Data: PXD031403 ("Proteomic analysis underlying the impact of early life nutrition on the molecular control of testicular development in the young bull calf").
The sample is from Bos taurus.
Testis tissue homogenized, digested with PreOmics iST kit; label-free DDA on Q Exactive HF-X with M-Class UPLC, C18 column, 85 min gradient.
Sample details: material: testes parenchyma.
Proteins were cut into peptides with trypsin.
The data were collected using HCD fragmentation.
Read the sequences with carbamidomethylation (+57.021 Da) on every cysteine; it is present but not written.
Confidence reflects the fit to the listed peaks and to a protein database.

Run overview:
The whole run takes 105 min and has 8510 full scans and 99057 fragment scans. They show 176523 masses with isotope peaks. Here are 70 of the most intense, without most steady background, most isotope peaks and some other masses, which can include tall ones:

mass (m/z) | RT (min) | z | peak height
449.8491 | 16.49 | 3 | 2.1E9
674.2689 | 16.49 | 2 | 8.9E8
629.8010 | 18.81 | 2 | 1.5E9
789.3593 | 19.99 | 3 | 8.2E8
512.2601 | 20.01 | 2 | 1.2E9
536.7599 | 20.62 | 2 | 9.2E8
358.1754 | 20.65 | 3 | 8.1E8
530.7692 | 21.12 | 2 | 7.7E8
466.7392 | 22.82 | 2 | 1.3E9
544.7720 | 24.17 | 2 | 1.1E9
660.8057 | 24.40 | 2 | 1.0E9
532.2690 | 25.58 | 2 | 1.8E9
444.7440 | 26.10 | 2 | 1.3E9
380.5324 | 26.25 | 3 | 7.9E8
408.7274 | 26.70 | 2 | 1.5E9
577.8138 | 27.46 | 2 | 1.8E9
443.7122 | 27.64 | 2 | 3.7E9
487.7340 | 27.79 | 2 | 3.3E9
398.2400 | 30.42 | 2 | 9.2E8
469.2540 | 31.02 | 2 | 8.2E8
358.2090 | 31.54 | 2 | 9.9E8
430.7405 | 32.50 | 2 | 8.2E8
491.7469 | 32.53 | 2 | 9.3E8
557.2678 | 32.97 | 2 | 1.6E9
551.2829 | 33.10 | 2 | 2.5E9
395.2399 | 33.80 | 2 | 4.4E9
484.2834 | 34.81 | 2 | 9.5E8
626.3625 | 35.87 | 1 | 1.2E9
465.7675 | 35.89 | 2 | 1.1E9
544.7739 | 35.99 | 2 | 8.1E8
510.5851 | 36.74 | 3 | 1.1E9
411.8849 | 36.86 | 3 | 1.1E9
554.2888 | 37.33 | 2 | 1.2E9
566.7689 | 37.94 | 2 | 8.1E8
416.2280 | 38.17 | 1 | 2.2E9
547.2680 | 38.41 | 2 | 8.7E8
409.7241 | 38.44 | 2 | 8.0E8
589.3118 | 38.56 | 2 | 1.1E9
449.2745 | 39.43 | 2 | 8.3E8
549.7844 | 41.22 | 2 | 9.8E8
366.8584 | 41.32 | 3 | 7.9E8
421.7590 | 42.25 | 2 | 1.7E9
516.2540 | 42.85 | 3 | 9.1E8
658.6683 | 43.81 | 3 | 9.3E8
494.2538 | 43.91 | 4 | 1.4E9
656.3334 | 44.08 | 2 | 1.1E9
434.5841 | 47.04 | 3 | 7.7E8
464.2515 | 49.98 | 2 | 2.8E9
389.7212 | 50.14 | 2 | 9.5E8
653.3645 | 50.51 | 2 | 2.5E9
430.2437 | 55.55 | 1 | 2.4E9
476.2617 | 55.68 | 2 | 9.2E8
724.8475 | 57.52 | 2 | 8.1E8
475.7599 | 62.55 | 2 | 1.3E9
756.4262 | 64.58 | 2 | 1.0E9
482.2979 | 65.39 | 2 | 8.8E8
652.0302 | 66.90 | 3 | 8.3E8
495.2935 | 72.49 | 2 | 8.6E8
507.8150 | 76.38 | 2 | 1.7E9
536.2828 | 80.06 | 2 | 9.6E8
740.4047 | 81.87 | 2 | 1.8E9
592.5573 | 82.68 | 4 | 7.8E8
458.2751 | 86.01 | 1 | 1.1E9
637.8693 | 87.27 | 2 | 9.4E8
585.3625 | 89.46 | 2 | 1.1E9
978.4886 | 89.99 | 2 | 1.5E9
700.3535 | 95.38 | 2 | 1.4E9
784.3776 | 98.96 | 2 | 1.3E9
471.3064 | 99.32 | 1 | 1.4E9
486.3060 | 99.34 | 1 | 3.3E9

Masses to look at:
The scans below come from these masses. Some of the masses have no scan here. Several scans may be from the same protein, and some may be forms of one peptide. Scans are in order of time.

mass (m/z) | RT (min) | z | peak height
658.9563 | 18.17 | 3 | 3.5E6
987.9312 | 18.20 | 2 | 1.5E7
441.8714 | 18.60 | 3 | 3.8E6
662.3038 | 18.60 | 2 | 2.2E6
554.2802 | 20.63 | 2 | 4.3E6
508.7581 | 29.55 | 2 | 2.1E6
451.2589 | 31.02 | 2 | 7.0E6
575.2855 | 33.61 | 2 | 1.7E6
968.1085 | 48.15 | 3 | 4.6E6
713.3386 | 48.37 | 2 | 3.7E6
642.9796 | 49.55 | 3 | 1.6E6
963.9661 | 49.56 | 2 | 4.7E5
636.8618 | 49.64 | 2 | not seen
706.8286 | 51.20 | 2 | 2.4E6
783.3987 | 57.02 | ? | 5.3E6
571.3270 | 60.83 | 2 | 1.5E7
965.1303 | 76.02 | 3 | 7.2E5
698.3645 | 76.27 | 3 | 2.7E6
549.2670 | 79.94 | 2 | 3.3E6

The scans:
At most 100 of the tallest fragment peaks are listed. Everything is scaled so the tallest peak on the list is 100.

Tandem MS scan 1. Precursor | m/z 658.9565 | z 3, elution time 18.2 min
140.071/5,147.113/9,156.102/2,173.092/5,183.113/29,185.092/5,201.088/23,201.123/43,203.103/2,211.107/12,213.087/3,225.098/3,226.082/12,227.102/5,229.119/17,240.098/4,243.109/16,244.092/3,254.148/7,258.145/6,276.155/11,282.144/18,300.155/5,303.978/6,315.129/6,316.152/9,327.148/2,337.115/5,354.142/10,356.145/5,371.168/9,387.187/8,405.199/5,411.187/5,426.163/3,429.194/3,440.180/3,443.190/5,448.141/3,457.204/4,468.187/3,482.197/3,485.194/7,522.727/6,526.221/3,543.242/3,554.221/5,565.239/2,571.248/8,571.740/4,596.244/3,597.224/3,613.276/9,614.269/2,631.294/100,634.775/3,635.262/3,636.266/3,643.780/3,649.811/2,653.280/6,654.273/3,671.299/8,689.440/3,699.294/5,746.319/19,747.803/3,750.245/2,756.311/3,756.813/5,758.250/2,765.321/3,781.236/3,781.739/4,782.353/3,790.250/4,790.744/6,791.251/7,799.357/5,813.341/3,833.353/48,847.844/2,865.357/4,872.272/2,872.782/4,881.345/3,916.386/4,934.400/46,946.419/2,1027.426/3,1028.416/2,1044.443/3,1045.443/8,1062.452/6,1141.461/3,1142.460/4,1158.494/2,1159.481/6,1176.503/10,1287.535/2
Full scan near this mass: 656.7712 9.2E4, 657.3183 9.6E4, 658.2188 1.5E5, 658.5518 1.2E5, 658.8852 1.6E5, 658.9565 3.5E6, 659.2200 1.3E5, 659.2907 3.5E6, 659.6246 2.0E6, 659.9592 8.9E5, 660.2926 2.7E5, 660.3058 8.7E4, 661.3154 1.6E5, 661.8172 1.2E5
Interpretation: EVAENQQNQTSDPEEEK (almost certain)
From: Protein 4.1 (EPB41L2, A0A3Q1LWK1)
Identified fragments:
147.113 y1
276.155 y2
405.199 y3
203.103 y3^2
631.294 y5
316.152 y5^2
746.319 y6
833.353 y7
934.400 y8
1062.452 y9
1176.503 y10
229.119 b2
300.155 b3
429.194 b4
543.242 b5
671.299 b6
799.357 b7
258.145 y2-H2O
387.187 y3-H2O
613.276 y5-H2O
614.269 y5-NH3
916.386 y8-H2O
1044.443 y9-H2O
1045.443 y9-NH3
522.727 y9-H2O^2
1158.494 y10-H2O
1159.481 y10-NH3
1287.535 y11-NH3
643.780 y11-H2O^2
765.321 y13-NH3^2
865.357 y15-NH3^2
211.107 b2-H2O
282.144 b3-H2O
411.187 b4-H2O
654.273 b6-NH3
201.123 a2
653.280 precursor-NH3^3
173.092 int(AE-CO)
185.092 int(DP-CO)
201.088 int(AE)
213.087 int(DP)
226.082 int(EN-H2O)
227.102 int(PE)
243.109 int(NQ)
244.092 int(EN)
315.129 int(AEN)
356.145 int(PEE)
371.168 int(NQQ)
443.190 int(AENQ)

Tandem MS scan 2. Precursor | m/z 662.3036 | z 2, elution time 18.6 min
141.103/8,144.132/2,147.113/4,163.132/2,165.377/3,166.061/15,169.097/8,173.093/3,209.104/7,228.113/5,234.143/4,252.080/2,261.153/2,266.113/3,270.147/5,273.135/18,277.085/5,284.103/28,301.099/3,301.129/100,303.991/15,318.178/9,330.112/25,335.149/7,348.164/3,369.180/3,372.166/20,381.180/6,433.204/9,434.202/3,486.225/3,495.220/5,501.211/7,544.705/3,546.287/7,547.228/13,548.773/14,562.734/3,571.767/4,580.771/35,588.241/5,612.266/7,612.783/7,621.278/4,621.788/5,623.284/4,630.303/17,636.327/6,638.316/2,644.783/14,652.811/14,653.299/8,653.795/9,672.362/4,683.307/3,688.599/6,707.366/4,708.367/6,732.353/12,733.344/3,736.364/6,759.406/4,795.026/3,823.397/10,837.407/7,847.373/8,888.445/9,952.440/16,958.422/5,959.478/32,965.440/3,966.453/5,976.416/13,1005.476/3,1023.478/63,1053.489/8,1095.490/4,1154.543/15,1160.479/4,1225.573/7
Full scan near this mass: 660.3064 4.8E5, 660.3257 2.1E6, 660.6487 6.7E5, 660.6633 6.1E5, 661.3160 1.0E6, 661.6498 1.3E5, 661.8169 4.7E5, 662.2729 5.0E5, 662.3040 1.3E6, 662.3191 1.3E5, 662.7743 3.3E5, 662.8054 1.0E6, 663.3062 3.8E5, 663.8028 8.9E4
Interpretation: YHAESLQNM[Oxidation]SK (almost certain)
From: Protein HEXIM1 (HEXIM1, Q0X0C4)
Identified fragments:
147.113 y1
234.143 y2
381.180 y3
495.220 y4
623.284 y5
736.364 y6
823.397 y7
952.440 y8
1023.478 y9
580.771 y10^2
301.129 b2
372.166 b3
501.211 b4
588.241 b5
888.445 y8-CH4SO
959.478 y9-CH4SO
1005.476 y9-H2O
548.773 y10-CH4SO^2
571.767 y10-H2O^2
273.135 a2
630.303 precursor-CH4SO^2
653.299 precursor-H2O^2
653.795 precursor-NH3^2
209.104 int(HA)

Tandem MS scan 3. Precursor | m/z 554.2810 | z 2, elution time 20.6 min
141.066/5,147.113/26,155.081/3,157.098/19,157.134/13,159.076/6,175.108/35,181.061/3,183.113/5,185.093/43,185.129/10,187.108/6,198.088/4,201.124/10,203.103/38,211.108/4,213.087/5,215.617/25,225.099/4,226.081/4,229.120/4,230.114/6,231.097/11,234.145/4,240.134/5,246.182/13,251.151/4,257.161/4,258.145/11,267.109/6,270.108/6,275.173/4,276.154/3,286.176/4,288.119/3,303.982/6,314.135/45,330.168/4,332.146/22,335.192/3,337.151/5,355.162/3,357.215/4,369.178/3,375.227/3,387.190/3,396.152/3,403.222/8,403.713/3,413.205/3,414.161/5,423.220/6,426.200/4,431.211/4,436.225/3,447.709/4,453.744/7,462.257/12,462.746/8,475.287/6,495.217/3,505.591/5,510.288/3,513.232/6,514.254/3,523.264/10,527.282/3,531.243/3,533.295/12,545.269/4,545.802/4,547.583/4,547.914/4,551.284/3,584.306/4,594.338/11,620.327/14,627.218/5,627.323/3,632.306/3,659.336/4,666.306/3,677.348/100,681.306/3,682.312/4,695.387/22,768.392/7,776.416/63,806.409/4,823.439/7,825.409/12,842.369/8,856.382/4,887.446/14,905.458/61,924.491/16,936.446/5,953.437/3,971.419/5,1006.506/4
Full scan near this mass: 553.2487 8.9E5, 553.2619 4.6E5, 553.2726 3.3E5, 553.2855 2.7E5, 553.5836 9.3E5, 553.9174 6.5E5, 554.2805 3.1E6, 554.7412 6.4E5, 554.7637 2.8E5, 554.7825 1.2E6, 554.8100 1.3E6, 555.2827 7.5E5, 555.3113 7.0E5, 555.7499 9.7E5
Interpretation: TTEVGSASEVK (almost certain)
From: Protein 4.1 (EPB41L2, A0A3Q1LWK1)
Identified fragments:
147.113 y1
246.182 y2
375.227 y3
462.257 y4
533.295 y5
620.327 y6
677.348 y7
776.416 y8
905.458 y9
1006.506 y10
203.103 b2
332.146 b3
431.211 b4
357.215 y3-H2O
258.145 y5-H2O^2
659.336 y7-H2O
330.168 y7-H2O^2
887.446 y9-H2O
185.093 b2-H2O
314.135 b3-H2O
413.205 b4-H2O
175.108 a2
403.222 a4
141.066 int(SA-H2O)
157.098 int(VG)
159.076 int(SA)
201.124 int(EV-CO)
211.108 int(EV-H2O)
213.087 int(TE-H2O)
229.120 int(EV)
231.097 int(TE)
270.108 int(ASE-H2O)
288.119 int(ASE)
387.190 int(TEVG)

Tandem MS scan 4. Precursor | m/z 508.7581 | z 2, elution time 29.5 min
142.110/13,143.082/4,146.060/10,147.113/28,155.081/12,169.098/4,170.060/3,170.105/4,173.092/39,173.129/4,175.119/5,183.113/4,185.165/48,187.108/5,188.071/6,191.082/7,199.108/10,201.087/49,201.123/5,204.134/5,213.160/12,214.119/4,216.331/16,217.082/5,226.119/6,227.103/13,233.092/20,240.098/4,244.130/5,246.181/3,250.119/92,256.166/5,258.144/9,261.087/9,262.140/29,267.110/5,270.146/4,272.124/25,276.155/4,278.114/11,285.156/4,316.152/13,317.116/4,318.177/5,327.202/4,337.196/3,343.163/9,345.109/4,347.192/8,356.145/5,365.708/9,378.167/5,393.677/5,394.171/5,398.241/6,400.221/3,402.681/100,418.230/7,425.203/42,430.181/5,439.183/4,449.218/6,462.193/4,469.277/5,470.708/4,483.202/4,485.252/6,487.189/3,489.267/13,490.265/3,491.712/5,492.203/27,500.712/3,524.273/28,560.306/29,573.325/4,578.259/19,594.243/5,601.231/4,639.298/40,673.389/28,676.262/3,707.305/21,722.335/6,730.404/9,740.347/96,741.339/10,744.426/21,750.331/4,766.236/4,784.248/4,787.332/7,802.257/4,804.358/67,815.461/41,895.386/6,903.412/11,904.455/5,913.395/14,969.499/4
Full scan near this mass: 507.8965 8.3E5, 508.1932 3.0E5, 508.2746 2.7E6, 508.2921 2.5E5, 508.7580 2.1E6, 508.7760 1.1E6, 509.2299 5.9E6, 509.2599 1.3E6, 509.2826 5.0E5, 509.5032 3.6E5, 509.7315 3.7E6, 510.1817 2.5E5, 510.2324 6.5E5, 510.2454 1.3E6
Interpretation: VIPEEMNGK (almost certain)
From: Protein 4.1 (EPB41L2, A0A3Q1LWK1)
Identified fragments:
147.113 y1
204.134 y2
318.177 y3
449.218 y4
578.259 y5
707.305 y6
804.358 y7
402.681 y7^2
213.160 b2
187.108 y2-NH3
787.332 y7-NH3
393.677 y7-H2O^2
394.171 y7-NH3^2
185.165 a2
356.145 int(PEE)
487.189 int(PEEM)
601.231 int(PEEMN)
Further peaks fit a co-eluting peptide: AEAALAAAAEK/2 at m/z 508.27, with b2 201.087, b3 272.124, y2 276.155, b4 343.163, y3 347.192, y4 418.230, y5 489.267, y6 560.306, y7 673.389, y8 744.426, y9 815.461

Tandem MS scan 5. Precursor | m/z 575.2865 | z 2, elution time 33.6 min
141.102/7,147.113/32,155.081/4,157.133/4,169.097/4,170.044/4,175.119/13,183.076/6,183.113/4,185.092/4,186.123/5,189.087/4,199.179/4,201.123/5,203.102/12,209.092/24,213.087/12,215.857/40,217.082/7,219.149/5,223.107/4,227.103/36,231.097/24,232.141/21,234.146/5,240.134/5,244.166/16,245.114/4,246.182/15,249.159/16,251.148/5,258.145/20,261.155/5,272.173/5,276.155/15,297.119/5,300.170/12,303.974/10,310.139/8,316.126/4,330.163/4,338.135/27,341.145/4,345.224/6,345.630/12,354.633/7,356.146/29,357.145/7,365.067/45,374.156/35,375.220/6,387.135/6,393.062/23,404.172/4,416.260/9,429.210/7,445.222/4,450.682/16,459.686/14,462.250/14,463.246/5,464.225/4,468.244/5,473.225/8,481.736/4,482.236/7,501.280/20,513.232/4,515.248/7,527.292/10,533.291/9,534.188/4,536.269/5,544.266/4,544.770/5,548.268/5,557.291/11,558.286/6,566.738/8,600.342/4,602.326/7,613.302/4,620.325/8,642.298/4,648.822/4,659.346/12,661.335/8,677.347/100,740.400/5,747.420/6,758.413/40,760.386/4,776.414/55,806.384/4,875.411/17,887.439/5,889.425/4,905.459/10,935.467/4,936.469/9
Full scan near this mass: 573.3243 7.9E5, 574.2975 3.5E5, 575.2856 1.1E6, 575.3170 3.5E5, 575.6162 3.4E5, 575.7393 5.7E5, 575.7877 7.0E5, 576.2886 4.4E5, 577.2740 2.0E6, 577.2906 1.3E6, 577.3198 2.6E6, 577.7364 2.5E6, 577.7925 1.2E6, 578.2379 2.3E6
Against scan 3, this peptide measures about 42.01 Da heavier. Recurring here: scan 3's y2, y3, y4, y5, y6, y7, y8 and y9. Shifted by that mass: scan 3's b2 to 245.114, b3 to 374.156, b4 to 473.225.
Interpretation: [Acetyl]-TTEVGSASEVK (almost certain)
From: Protein 4.1 (EPB41L2, A0A3Q1LWK1)
Identified fragments:
147.113 y1
246.182 y2
375.220 y3
462.250 y4
533.291 y5
620.325 y6
677.347 y7
776.414 y8
905.459 y9
245.114 b2
374.156 b3
473.225 b4
258.145 y5-H2O^2
758.413 y8-H2O
887.439 y9-H2O
227.103 b2-H2O
356.146 b3-H2O

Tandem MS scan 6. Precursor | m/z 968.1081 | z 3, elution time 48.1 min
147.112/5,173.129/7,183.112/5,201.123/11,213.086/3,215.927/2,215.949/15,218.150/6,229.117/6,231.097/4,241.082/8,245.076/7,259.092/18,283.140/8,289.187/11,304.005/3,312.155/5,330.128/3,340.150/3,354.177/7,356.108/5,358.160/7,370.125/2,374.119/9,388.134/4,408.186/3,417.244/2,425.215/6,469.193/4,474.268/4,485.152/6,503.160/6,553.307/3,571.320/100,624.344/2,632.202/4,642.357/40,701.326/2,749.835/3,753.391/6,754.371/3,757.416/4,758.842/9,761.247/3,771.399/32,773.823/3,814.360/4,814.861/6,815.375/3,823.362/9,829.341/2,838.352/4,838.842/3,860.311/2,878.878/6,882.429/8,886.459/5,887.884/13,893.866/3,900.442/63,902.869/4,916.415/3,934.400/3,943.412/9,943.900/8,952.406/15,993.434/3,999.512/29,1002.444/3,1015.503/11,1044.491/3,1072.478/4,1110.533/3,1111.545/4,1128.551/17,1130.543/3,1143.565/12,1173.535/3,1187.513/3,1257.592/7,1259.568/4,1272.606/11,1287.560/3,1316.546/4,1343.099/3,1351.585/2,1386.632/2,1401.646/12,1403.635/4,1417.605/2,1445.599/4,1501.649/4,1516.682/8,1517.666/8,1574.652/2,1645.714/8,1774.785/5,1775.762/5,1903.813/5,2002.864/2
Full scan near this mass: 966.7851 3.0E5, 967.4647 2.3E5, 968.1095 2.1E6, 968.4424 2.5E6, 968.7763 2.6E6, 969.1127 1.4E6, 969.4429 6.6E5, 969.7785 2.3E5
Interpretation: VTEGTIREEQEEDEEEVEEAPGQAAK (almost certain)
From: Protein 4.1 (EPB41L2, A0A3Q1LWK1)
Identified fragments:
147.112 y1
218.150 y2
289.187 y3
417.244 y4
474.268 y5
571.320 y6
642.357 y7
771.399 y8
900.442 y9
999.512 y10
1128.551 y11
1257.592 y12
1386.632 y13
1501.649 y14
1351.585 y24^2
201.123 b2
757.416 b7
886.459 b8
1015.503 b9
1143.565 b10
1272.606 b11
1401.646 b12
701.326 b12^2
1516.682 b13
758.842 b13^2
1645.714 b14
823.362 b14^2
887.884 b15^2
1903.813 b16
952.406 b16^2
2002.864 b17
1343.099 b24^2
753.391 y8-H2O
754.371 y8-NH3
882.429 y9-H2O
1110.533 y11-H2O
183.112 b2-H2O
312.155 b3-H2O
749.835 b13-H2O^2
814.360 b14-H2O^2
878.878 b15-H2O^2
943.900 b16-NH3^2
993.434 b17-NH3^2
173.129 a2
213.086 int(TE-H2O)
229.117 int(EV)
231.097 int(TE)
241.082 int(EE-H2O)
245.076 int(ED)
259.092 int(EE)
283.140 int(PGQ)
330.128 int(EEA)
340.150 int(EEV-H2O)
354.177 int(APGQ)
356.108 int(EED-H2O)
358.160 int(EEV)
370.125 int(EEE-H2O)
374.119 int(EED)
388.134 int(EEE)
425.215 int(PGQAA)
503.160 int(EEDE)
814.861 b14-H2O^2 iso1
1111.545 y11-H2O iso1

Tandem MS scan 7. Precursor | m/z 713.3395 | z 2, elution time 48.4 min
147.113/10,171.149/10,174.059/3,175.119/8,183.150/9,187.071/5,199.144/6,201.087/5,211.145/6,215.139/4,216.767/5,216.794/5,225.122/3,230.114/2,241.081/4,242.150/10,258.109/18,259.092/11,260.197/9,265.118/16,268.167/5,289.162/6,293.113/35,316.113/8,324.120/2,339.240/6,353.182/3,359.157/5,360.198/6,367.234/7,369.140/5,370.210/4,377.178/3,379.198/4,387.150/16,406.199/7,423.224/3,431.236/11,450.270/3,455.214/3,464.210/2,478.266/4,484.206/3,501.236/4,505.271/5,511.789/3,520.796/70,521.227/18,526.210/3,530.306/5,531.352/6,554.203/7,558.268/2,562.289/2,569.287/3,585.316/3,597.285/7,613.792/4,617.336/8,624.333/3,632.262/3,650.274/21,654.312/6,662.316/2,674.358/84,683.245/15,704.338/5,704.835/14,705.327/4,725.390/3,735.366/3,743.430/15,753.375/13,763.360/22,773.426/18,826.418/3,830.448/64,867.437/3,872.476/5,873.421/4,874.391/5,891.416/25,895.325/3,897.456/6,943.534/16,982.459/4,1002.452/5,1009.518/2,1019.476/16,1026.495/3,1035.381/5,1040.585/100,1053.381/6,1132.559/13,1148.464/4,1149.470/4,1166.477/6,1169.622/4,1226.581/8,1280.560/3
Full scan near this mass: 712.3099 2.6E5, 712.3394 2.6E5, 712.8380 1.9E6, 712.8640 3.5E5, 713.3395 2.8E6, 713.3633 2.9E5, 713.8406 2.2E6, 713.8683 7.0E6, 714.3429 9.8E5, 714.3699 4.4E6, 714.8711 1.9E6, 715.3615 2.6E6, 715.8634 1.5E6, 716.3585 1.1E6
Interpretation: [Acetyl]-MENHEPDGTIIK (highly likely); alternatively YELQQLEGSSDR at M+1 (less likely)
Different peptides fit this precursor.
From: Transmembrane protein 126A (TMEM126A, Q32L86)
Identified fragments (best match):
147.113 y1
260.197 y2
531.352 y5
743.430 y7
872.476 y8
505.271 y9^2
562.289 y10^2
174.059 b1
554.203 b4
683.245 b5
895.325 b7
1166.477 b10
1035.381 b9-H2O
1148.464 b10-H2O
526.210 a4
704.338 precursor-H2O^2
1149.470 b10-H2O iso1
Further peaks fit a co-eluting peptide: AGEEPLGVGSVAAGGR/2 at m/z 713.87, with y1 175.119, b3 258.109, y3 289.162, y4 360.198, b4 387.150, y5 431.236, b5 484.206, y6 530.306, b6 597.285, y7 617.336, b7 654.312, y8 674.358, b8 753.375, y9 773.426, y10 830.448, y11 943.534, y12 1040.585, y13 1169.622

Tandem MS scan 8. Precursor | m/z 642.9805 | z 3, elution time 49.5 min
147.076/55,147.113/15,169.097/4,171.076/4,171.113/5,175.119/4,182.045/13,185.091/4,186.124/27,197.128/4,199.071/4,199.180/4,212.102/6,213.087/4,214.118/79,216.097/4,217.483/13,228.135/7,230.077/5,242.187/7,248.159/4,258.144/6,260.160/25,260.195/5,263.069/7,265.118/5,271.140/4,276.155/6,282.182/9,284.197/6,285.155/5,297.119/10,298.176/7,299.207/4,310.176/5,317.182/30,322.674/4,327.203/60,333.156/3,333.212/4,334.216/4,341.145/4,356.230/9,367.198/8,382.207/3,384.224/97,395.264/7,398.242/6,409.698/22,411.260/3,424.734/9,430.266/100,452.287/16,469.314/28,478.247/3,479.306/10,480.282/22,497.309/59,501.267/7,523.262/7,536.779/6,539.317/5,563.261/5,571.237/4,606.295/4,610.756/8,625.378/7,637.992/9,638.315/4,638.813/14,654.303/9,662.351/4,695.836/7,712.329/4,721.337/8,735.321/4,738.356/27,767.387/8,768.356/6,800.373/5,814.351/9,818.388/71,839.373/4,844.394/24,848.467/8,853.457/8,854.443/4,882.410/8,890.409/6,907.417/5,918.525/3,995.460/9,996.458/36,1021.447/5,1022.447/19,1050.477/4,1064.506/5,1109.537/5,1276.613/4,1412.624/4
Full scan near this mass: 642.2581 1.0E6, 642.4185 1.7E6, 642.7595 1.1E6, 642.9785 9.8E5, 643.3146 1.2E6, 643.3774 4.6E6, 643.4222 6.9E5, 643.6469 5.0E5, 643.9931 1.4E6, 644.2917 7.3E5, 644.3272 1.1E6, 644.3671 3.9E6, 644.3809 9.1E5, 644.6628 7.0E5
Interpretation: SQVHAMIDNIPNETETK (almost certain)
From: PWWP domain containing 3B (PWWP3B, E1BJ16)
Identified fragments:
147.113 y1
248.159 y2
478.247 y4
721.337 y6
818.388 y7
409.698 y7^2
738.356 y13^2
216.097 b2
523.262 b5
654.303 b6
767.387 b7
882.410 b8
996.458 b9
1109.537 b10
800.373 y7-H2O
199.071 b2-NH3

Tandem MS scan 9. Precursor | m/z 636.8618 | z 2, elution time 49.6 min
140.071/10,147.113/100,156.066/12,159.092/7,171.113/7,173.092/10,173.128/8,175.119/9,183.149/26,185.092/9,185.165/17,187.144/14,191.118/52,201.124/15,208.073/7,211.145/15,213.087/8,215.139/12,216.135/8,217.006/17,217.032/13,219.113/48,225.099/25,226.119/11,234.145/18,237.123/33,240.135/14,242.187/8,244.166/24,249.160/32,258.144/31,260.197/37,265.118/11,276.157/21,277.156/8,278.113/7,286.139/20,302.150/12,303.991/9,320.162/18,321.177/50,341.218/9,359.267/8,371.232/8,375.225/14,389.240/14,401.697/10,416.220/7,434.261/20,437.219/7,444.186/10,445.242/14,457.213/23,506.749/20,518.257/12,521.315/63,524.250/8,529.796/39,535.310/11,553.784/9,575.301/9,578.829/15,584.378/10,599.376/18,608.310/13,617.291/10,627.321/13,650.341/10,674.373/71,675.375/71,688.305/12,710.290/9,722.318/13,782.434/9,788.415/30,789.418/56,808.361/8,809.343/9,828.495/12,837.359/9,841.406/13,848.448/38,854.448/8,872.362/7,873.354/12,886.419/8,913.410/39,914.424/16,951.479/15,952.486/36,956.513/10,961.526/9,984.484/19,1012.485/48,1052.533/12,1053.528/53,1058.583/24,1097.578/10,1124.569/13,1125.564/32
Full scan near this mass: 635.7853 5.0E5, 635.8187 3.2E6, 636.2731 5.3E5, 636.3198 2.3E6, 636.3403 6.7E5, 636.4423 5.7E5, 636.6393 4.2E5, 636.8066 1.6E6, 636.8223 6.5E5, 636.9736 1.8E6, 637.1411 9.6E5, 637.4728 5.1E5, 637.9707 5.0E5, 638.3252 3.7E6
Interpretation: ITPLSLQTQGSK (highly likely)
From: Protein 4.1 (EPB41L2, A0A3Q1LWK1)
Identified fragments:
147.113 y1
234.145 y2
848.448 y8
961.526 y9
1058.583 y10
529.796 y10^2
215.139 b2
216.135 y2-H2O
187.144 a2

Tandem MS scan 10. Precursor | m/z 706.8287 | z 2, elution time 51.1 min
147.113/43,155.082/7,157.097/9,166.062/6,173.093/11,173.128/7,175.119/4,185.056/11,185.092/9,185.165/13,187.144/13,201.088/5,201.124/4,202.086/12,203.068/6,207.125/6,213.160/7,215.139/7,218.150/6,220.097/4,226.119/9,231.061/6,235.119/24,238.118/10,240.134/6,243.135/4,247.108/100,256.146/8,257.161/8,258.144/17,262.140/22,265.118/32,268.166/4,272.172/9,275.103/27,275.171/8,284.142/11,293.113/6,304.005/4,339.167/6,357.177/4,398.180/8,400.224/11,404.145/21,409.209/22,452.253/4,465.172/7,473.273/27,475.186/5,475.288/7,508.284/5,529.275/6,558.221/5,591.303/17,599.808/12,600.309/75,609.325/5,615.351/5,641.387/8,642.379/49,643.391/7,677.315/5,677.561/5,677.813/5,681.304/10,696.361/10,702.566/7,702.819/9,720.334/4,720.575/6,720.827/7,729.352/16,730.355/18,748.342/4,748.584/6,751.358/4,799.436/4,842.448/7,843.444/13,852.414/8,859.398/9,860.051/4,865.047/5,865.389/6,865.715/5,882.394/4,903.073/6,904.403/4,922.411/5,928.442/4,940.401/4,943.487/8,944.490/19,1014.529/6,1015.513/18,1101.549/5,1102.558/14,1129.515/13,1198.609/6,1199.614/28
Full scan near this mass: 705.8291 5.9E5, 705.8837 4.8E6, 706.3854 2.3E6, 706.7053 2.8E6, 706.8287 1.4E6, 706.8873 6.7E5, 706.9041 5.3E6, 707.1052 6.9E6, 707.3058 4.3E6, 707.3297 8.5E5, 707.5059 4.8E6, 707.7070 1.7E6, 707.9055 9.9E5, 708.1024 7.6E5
Interpretation: no peptide assigned
Several fragments fit a peptide of similar m/z: VLPSATLEAEQPR/2 at m/z 705.88, with y1 175.119, b2 213.160, y2 272.172, y4 529.275, y5 600.309, y6 729.352, y8 943.487, y10 1101.549, y11 1198.609

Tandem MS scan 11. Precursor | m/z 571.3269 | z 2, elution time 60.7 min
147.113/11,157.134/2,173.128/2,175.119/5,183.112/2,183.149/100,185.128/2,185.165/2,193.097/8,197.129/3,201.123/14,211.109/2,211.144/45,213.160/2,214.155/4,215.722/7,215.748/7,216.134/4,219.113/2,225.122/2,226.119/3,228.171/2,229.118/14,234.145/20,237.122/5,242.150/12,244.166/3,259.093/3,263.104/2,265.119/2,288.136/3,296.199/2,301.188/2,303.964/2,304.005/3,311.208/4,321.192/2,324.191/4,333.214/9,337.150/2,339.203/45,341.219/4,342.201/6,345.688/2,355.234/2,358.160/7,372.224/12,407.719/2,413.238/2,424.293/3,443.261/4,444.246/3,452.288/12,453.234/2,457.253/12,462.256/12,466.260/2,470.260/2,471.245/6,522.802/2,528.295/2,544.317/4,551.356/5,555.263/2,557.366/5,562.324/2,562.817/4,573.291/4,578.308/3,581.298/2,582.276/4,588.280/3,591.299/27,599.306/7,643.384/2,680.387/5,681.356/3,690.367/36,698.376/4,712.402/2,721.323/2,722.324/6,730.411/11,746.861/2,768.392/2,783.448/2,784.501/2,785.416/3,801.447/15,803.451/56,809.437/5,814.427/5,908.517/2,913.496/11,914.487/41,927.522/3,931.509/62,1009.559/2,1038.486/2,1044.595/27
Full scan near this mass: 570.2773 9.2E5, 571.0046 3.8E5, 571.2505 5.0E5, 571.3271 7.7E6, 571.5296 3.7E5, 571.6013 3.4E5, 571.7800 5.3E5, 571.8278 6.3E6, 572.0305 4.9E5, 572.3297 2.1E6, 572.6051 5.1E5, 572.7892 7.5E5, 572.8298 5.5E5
Interpretation: PLQLVEEVSK (almost certain)
From: Protein 4.1 (EPB41L2, A0A3Q1LWK1)
Identified fragments:
147.113 y1
234.145 y2
333.214 y3
462.256 y4
591.299 y5
690.367 y6
345.688 y6^2
803.451 y7
931.509 y8
466.260 y8^2
1044.595 y9
522.802 y9^2
211.144 b2
339.203 b3
452.288 b4
551.356 b5
809.437 b7
908.517 b8
216.134 y2-H2O
444.246 y4-H2O
573.291 y5-H2O
913.496 y8-H2O
914.487 y8-NH3
457.253 y8-H2O^2
321.192 b3-H2O
183.149 a2
311.208 a3
424.293 a4
562.324 precursor-H2O^2
562.817 precursor-NH3^2
185.165 int(LV-CO)
201.123 int(VE-CO)
211.109 int(VE-H2O)
213.160 int(LV)
214.155 int(LQ-CO)
229.118 int(VE)
242.150 int(LQ)
259.093 int(EE)
324.191 int(LVE-H2O)
341.219 int(QLV)
342.201 int(LVE)
355.234 int(LQL)
358.160 int(VEE)
470.260 int(QLVE)
471.245 int(LVEE)

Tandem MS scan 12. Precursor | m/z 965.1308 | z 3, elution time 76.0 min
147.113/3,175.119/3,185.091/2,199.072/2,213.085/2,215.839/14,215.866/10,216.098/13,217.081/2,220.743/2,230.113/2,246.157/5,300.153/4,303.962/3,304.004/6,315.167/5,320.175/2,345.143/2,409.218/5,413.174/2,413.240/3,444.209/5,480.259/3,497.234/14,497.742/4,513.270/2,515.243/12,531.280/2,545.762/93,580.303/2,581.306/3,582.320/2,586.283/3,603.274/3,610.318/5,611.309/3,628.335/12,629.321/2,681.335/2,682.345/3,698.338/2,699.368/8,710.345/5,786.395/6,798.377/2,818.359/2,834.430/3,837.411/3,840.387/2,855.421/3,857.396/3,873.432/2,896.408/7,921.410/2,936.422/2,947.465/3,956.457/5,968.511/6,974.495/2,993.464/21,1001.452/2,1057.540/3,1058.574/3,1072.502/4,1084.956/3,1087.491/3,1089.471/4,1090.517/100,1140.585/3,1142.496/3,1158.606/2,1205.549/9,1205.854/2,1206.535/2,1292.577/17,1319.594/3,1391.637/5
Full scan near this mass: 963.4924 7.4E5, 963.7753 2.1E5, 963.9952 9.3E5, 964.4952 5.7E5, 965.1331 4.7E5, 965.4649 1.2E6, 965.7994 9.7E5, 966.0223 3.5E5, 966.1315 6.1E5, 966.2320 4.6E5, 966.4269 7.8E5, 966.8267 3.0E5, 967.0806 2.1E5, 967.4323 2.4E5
Interpretation: SQVEAIASSLATQSEVSDPPGEETAYAR (almost certain)
From: PWWP domain containing 3B (PWWP3B, E1BJ16)
Identified fragments:
175.119 y1
246.157 y2
409.218 y3
480.259 y4
581.306 y5
710.345 y6
896.408 y8
993.464 y9
497.234 y9^2
1090.517 y10
545.762 y10^2
1205.549 y11
603.274 y11^2
1292.577 y12
1391.637 y13
216.098 b2
315.167 b3
444.209 b4
515.243 b5
628.335 b6
699.368 b7
786.395 b8
873.432 b9
1057.540 b11
1158.606 b12
1072.502 y10-H2O
199.072 b2-NH3
610.318 b6-H2O
611.309 b6-NH3
682.345 b7-NH3
855.421 b9-H2O
968.511 b10-H2O
1140.585 b12-H2O
185.091 int(DP-CO)
213.085 int(DP)
217.081 int(SE)
230.113 int(TQ)
300.153 int(VEA)
345.143 int(QSE)
413.240 int(VEAI)

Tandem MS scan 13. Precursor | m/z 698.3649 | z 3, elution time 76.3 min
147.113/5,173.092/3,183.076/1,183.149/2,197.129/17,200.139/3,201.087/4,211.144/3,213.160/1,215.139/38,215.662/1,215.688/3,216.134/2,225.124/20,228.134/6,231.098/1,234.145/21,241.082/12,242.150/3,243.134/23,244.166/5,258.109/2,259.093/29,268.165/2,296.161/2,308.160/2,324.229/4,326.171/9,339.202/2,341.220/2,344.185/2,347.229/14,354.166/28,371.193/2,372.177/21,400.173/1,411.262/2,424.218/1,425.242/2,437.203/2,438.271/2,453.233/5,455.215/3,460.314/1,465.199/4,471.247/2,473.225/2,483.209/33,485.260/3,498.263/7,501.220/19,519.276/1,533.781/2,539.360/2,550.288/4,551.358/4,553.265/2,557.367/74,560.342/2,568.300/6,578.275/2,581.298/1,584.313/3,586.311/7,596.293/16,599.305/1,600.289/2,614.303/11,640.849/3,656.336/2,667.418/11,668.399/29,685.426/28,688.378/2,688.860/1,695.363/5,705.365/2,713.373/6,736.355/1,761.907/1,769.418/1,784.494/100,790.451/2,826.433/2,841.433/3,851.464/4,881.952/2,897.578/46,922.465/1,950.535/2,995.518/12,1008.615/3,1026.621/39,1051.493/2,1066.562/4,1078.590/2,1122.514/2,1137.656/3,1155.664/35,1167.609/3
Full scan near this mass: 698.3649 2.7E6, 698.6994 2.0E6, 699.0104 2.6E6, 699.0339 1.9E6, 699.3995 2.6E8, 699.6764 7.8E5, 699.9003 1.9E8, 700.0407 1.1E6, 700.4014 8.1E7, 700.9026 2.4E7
Interpretation: EALQELELTAPELHAEATK (highly likely)
From: Large ribosomal subunit protein mL40 (MRPL40, A0AAA9SEM5)
Identified fragments:
147.113 y1
519.276 y5
656.336 y6
769.418 y7
995.518 y9
498.263 y9^2
1066.562 y10
533.781 y10^2
1167.609 y11
584.313 y11^2
640.849 y12^2
705.365 y13^2
761.907 y14^2
826.433 y15^2
201.087 b2
881.952 y16-NH3^2
183.076 b2-H2O
296.161 b3-H2O
424.218 b4-H2O
553.265 b5-H2O
173.092 a2

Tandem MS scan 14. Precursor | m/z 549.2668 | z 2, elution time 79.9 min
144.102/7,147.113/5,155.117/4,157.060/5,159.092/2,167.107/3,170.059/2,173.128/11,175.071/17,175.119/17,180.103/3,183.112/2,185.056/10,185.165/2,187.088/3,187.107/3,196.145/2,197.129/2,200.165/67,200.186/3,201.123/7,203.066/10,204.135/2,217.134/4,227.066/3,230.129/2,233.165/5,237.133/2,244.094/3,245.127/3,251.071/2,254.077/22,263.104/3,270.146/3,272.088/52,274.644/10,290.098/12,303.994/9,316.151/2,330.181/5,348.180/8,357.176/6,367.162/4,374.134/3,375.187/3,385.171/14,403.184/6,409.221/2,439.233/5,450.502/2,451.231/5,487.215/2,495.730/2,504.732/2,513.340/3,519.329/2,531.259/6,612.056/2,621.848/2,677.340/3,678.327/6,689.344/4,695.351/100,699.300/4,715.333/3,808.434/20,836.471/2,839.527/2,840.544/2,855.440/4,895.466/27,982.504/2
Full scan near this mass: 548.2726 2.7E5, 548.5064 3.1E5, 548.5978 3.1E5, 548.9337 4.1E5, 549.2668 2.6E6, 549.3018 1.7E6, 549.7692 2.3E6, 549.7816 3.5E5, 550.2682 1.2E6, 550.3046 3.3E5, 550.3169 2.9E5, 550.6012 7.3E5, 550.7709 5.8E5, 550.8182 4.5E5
Interpretation: DSSLFPFER (almost certain)
From: Large ribosomal subunit protein mL40 (MRPL40, A0AAA9SEM5)
Identified fragments:
175.119 y1
451.231 y3
274.644 y4^2
695.351 y5
348.180 y5^2
808.434 y6
895.466 y7
982.504 y8
203.066 b2
290.098 b3
403.184 b4
531.259 y4-NH3
677.340 y5-H2O
678.327 y5-NH3
439.233 y7-H2O^2
185.056 b2-H2O
272.088 b3-H2O
385.171 b4-H2O
175.071 a2
375.187 a4
173.128 int(SL-CO)
183.112 int(SL-H2O)
201.123 int(SL)
217.134 int(FP-CO)
245.127 int(FP)

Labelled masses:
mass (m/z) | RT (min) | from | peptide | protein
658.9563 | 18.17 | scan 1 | EVAENQQNQTSDPEEEK | EPB41L2
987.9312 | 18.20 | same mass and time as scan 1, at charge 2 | EVAENQQNQTSDPEEEK | EPB41L2
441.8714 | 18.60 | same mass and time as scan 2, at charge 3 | YHAESLQNM[Oxidation]SK | HEXIM1
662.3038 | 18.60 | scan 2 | YHAESLQNM[Oxidation]SK | HEXIM1
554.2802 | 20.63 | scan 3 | TTEVGSASEVK | EPB41L2
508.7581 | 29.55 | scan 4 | VIPEEMNGK | EPB41L2
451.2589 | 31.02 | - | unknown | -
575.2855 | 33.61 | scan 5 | [Acetyl]-TTEVGSASEVK | EPB41L2
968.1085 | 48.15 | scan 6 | VTEGTIREEQEEDEEEVEEAPGQAAK | EPB41L2
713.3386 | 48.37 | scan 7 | [Acetyl]-MENHEPDGTIIK | TMEM126A
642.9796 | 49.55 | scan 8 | SQVHAMIDNIPNETETK | PWWP3B
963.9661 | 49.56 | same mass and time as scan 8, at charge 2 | SQVHAMIDNIPNETETK | PWWP3B
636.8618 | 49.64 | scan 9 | ITPLSLQTQGSK | EPB41L2
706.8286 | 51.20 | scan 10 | unknown | -
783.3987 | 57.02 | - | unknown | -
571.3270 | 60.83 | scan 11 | PLQLVEEVSK | EPB41L2
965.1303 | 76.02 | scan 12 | SQVEAIASSLATQSEVSDPPGEETAYAR | PWWP3B
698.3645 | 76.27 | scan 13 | EALQELELTAPELHAEATK | MRPL40
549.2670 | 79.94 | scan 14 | DSSLFPFER | MRPL40

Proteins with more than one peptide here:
- Scans 1, 3, 4, 5, 6, 9 and 11: 6 peptides of Protein 4.1 (EPB41L2, A0A3Q1LWK1). These scans cover residues 2-12, 29-45, 149-158, 660-671, 744-752 and 803-828 of its 1046 residues.
- Scans 8 and 12: 2 peptides of PWWP domain containing 3B (PWWP3B, E1BJ16). These scans cover residues 61-88 and 171-187 of its 694 residues.
- Scans 13 and 14: 2 peptides of Large ribosomal subunit protein mL40 (MRPL40, A0AAA9SEM5). These scans cover residues 424-442 and 444-452 of its 485 residues.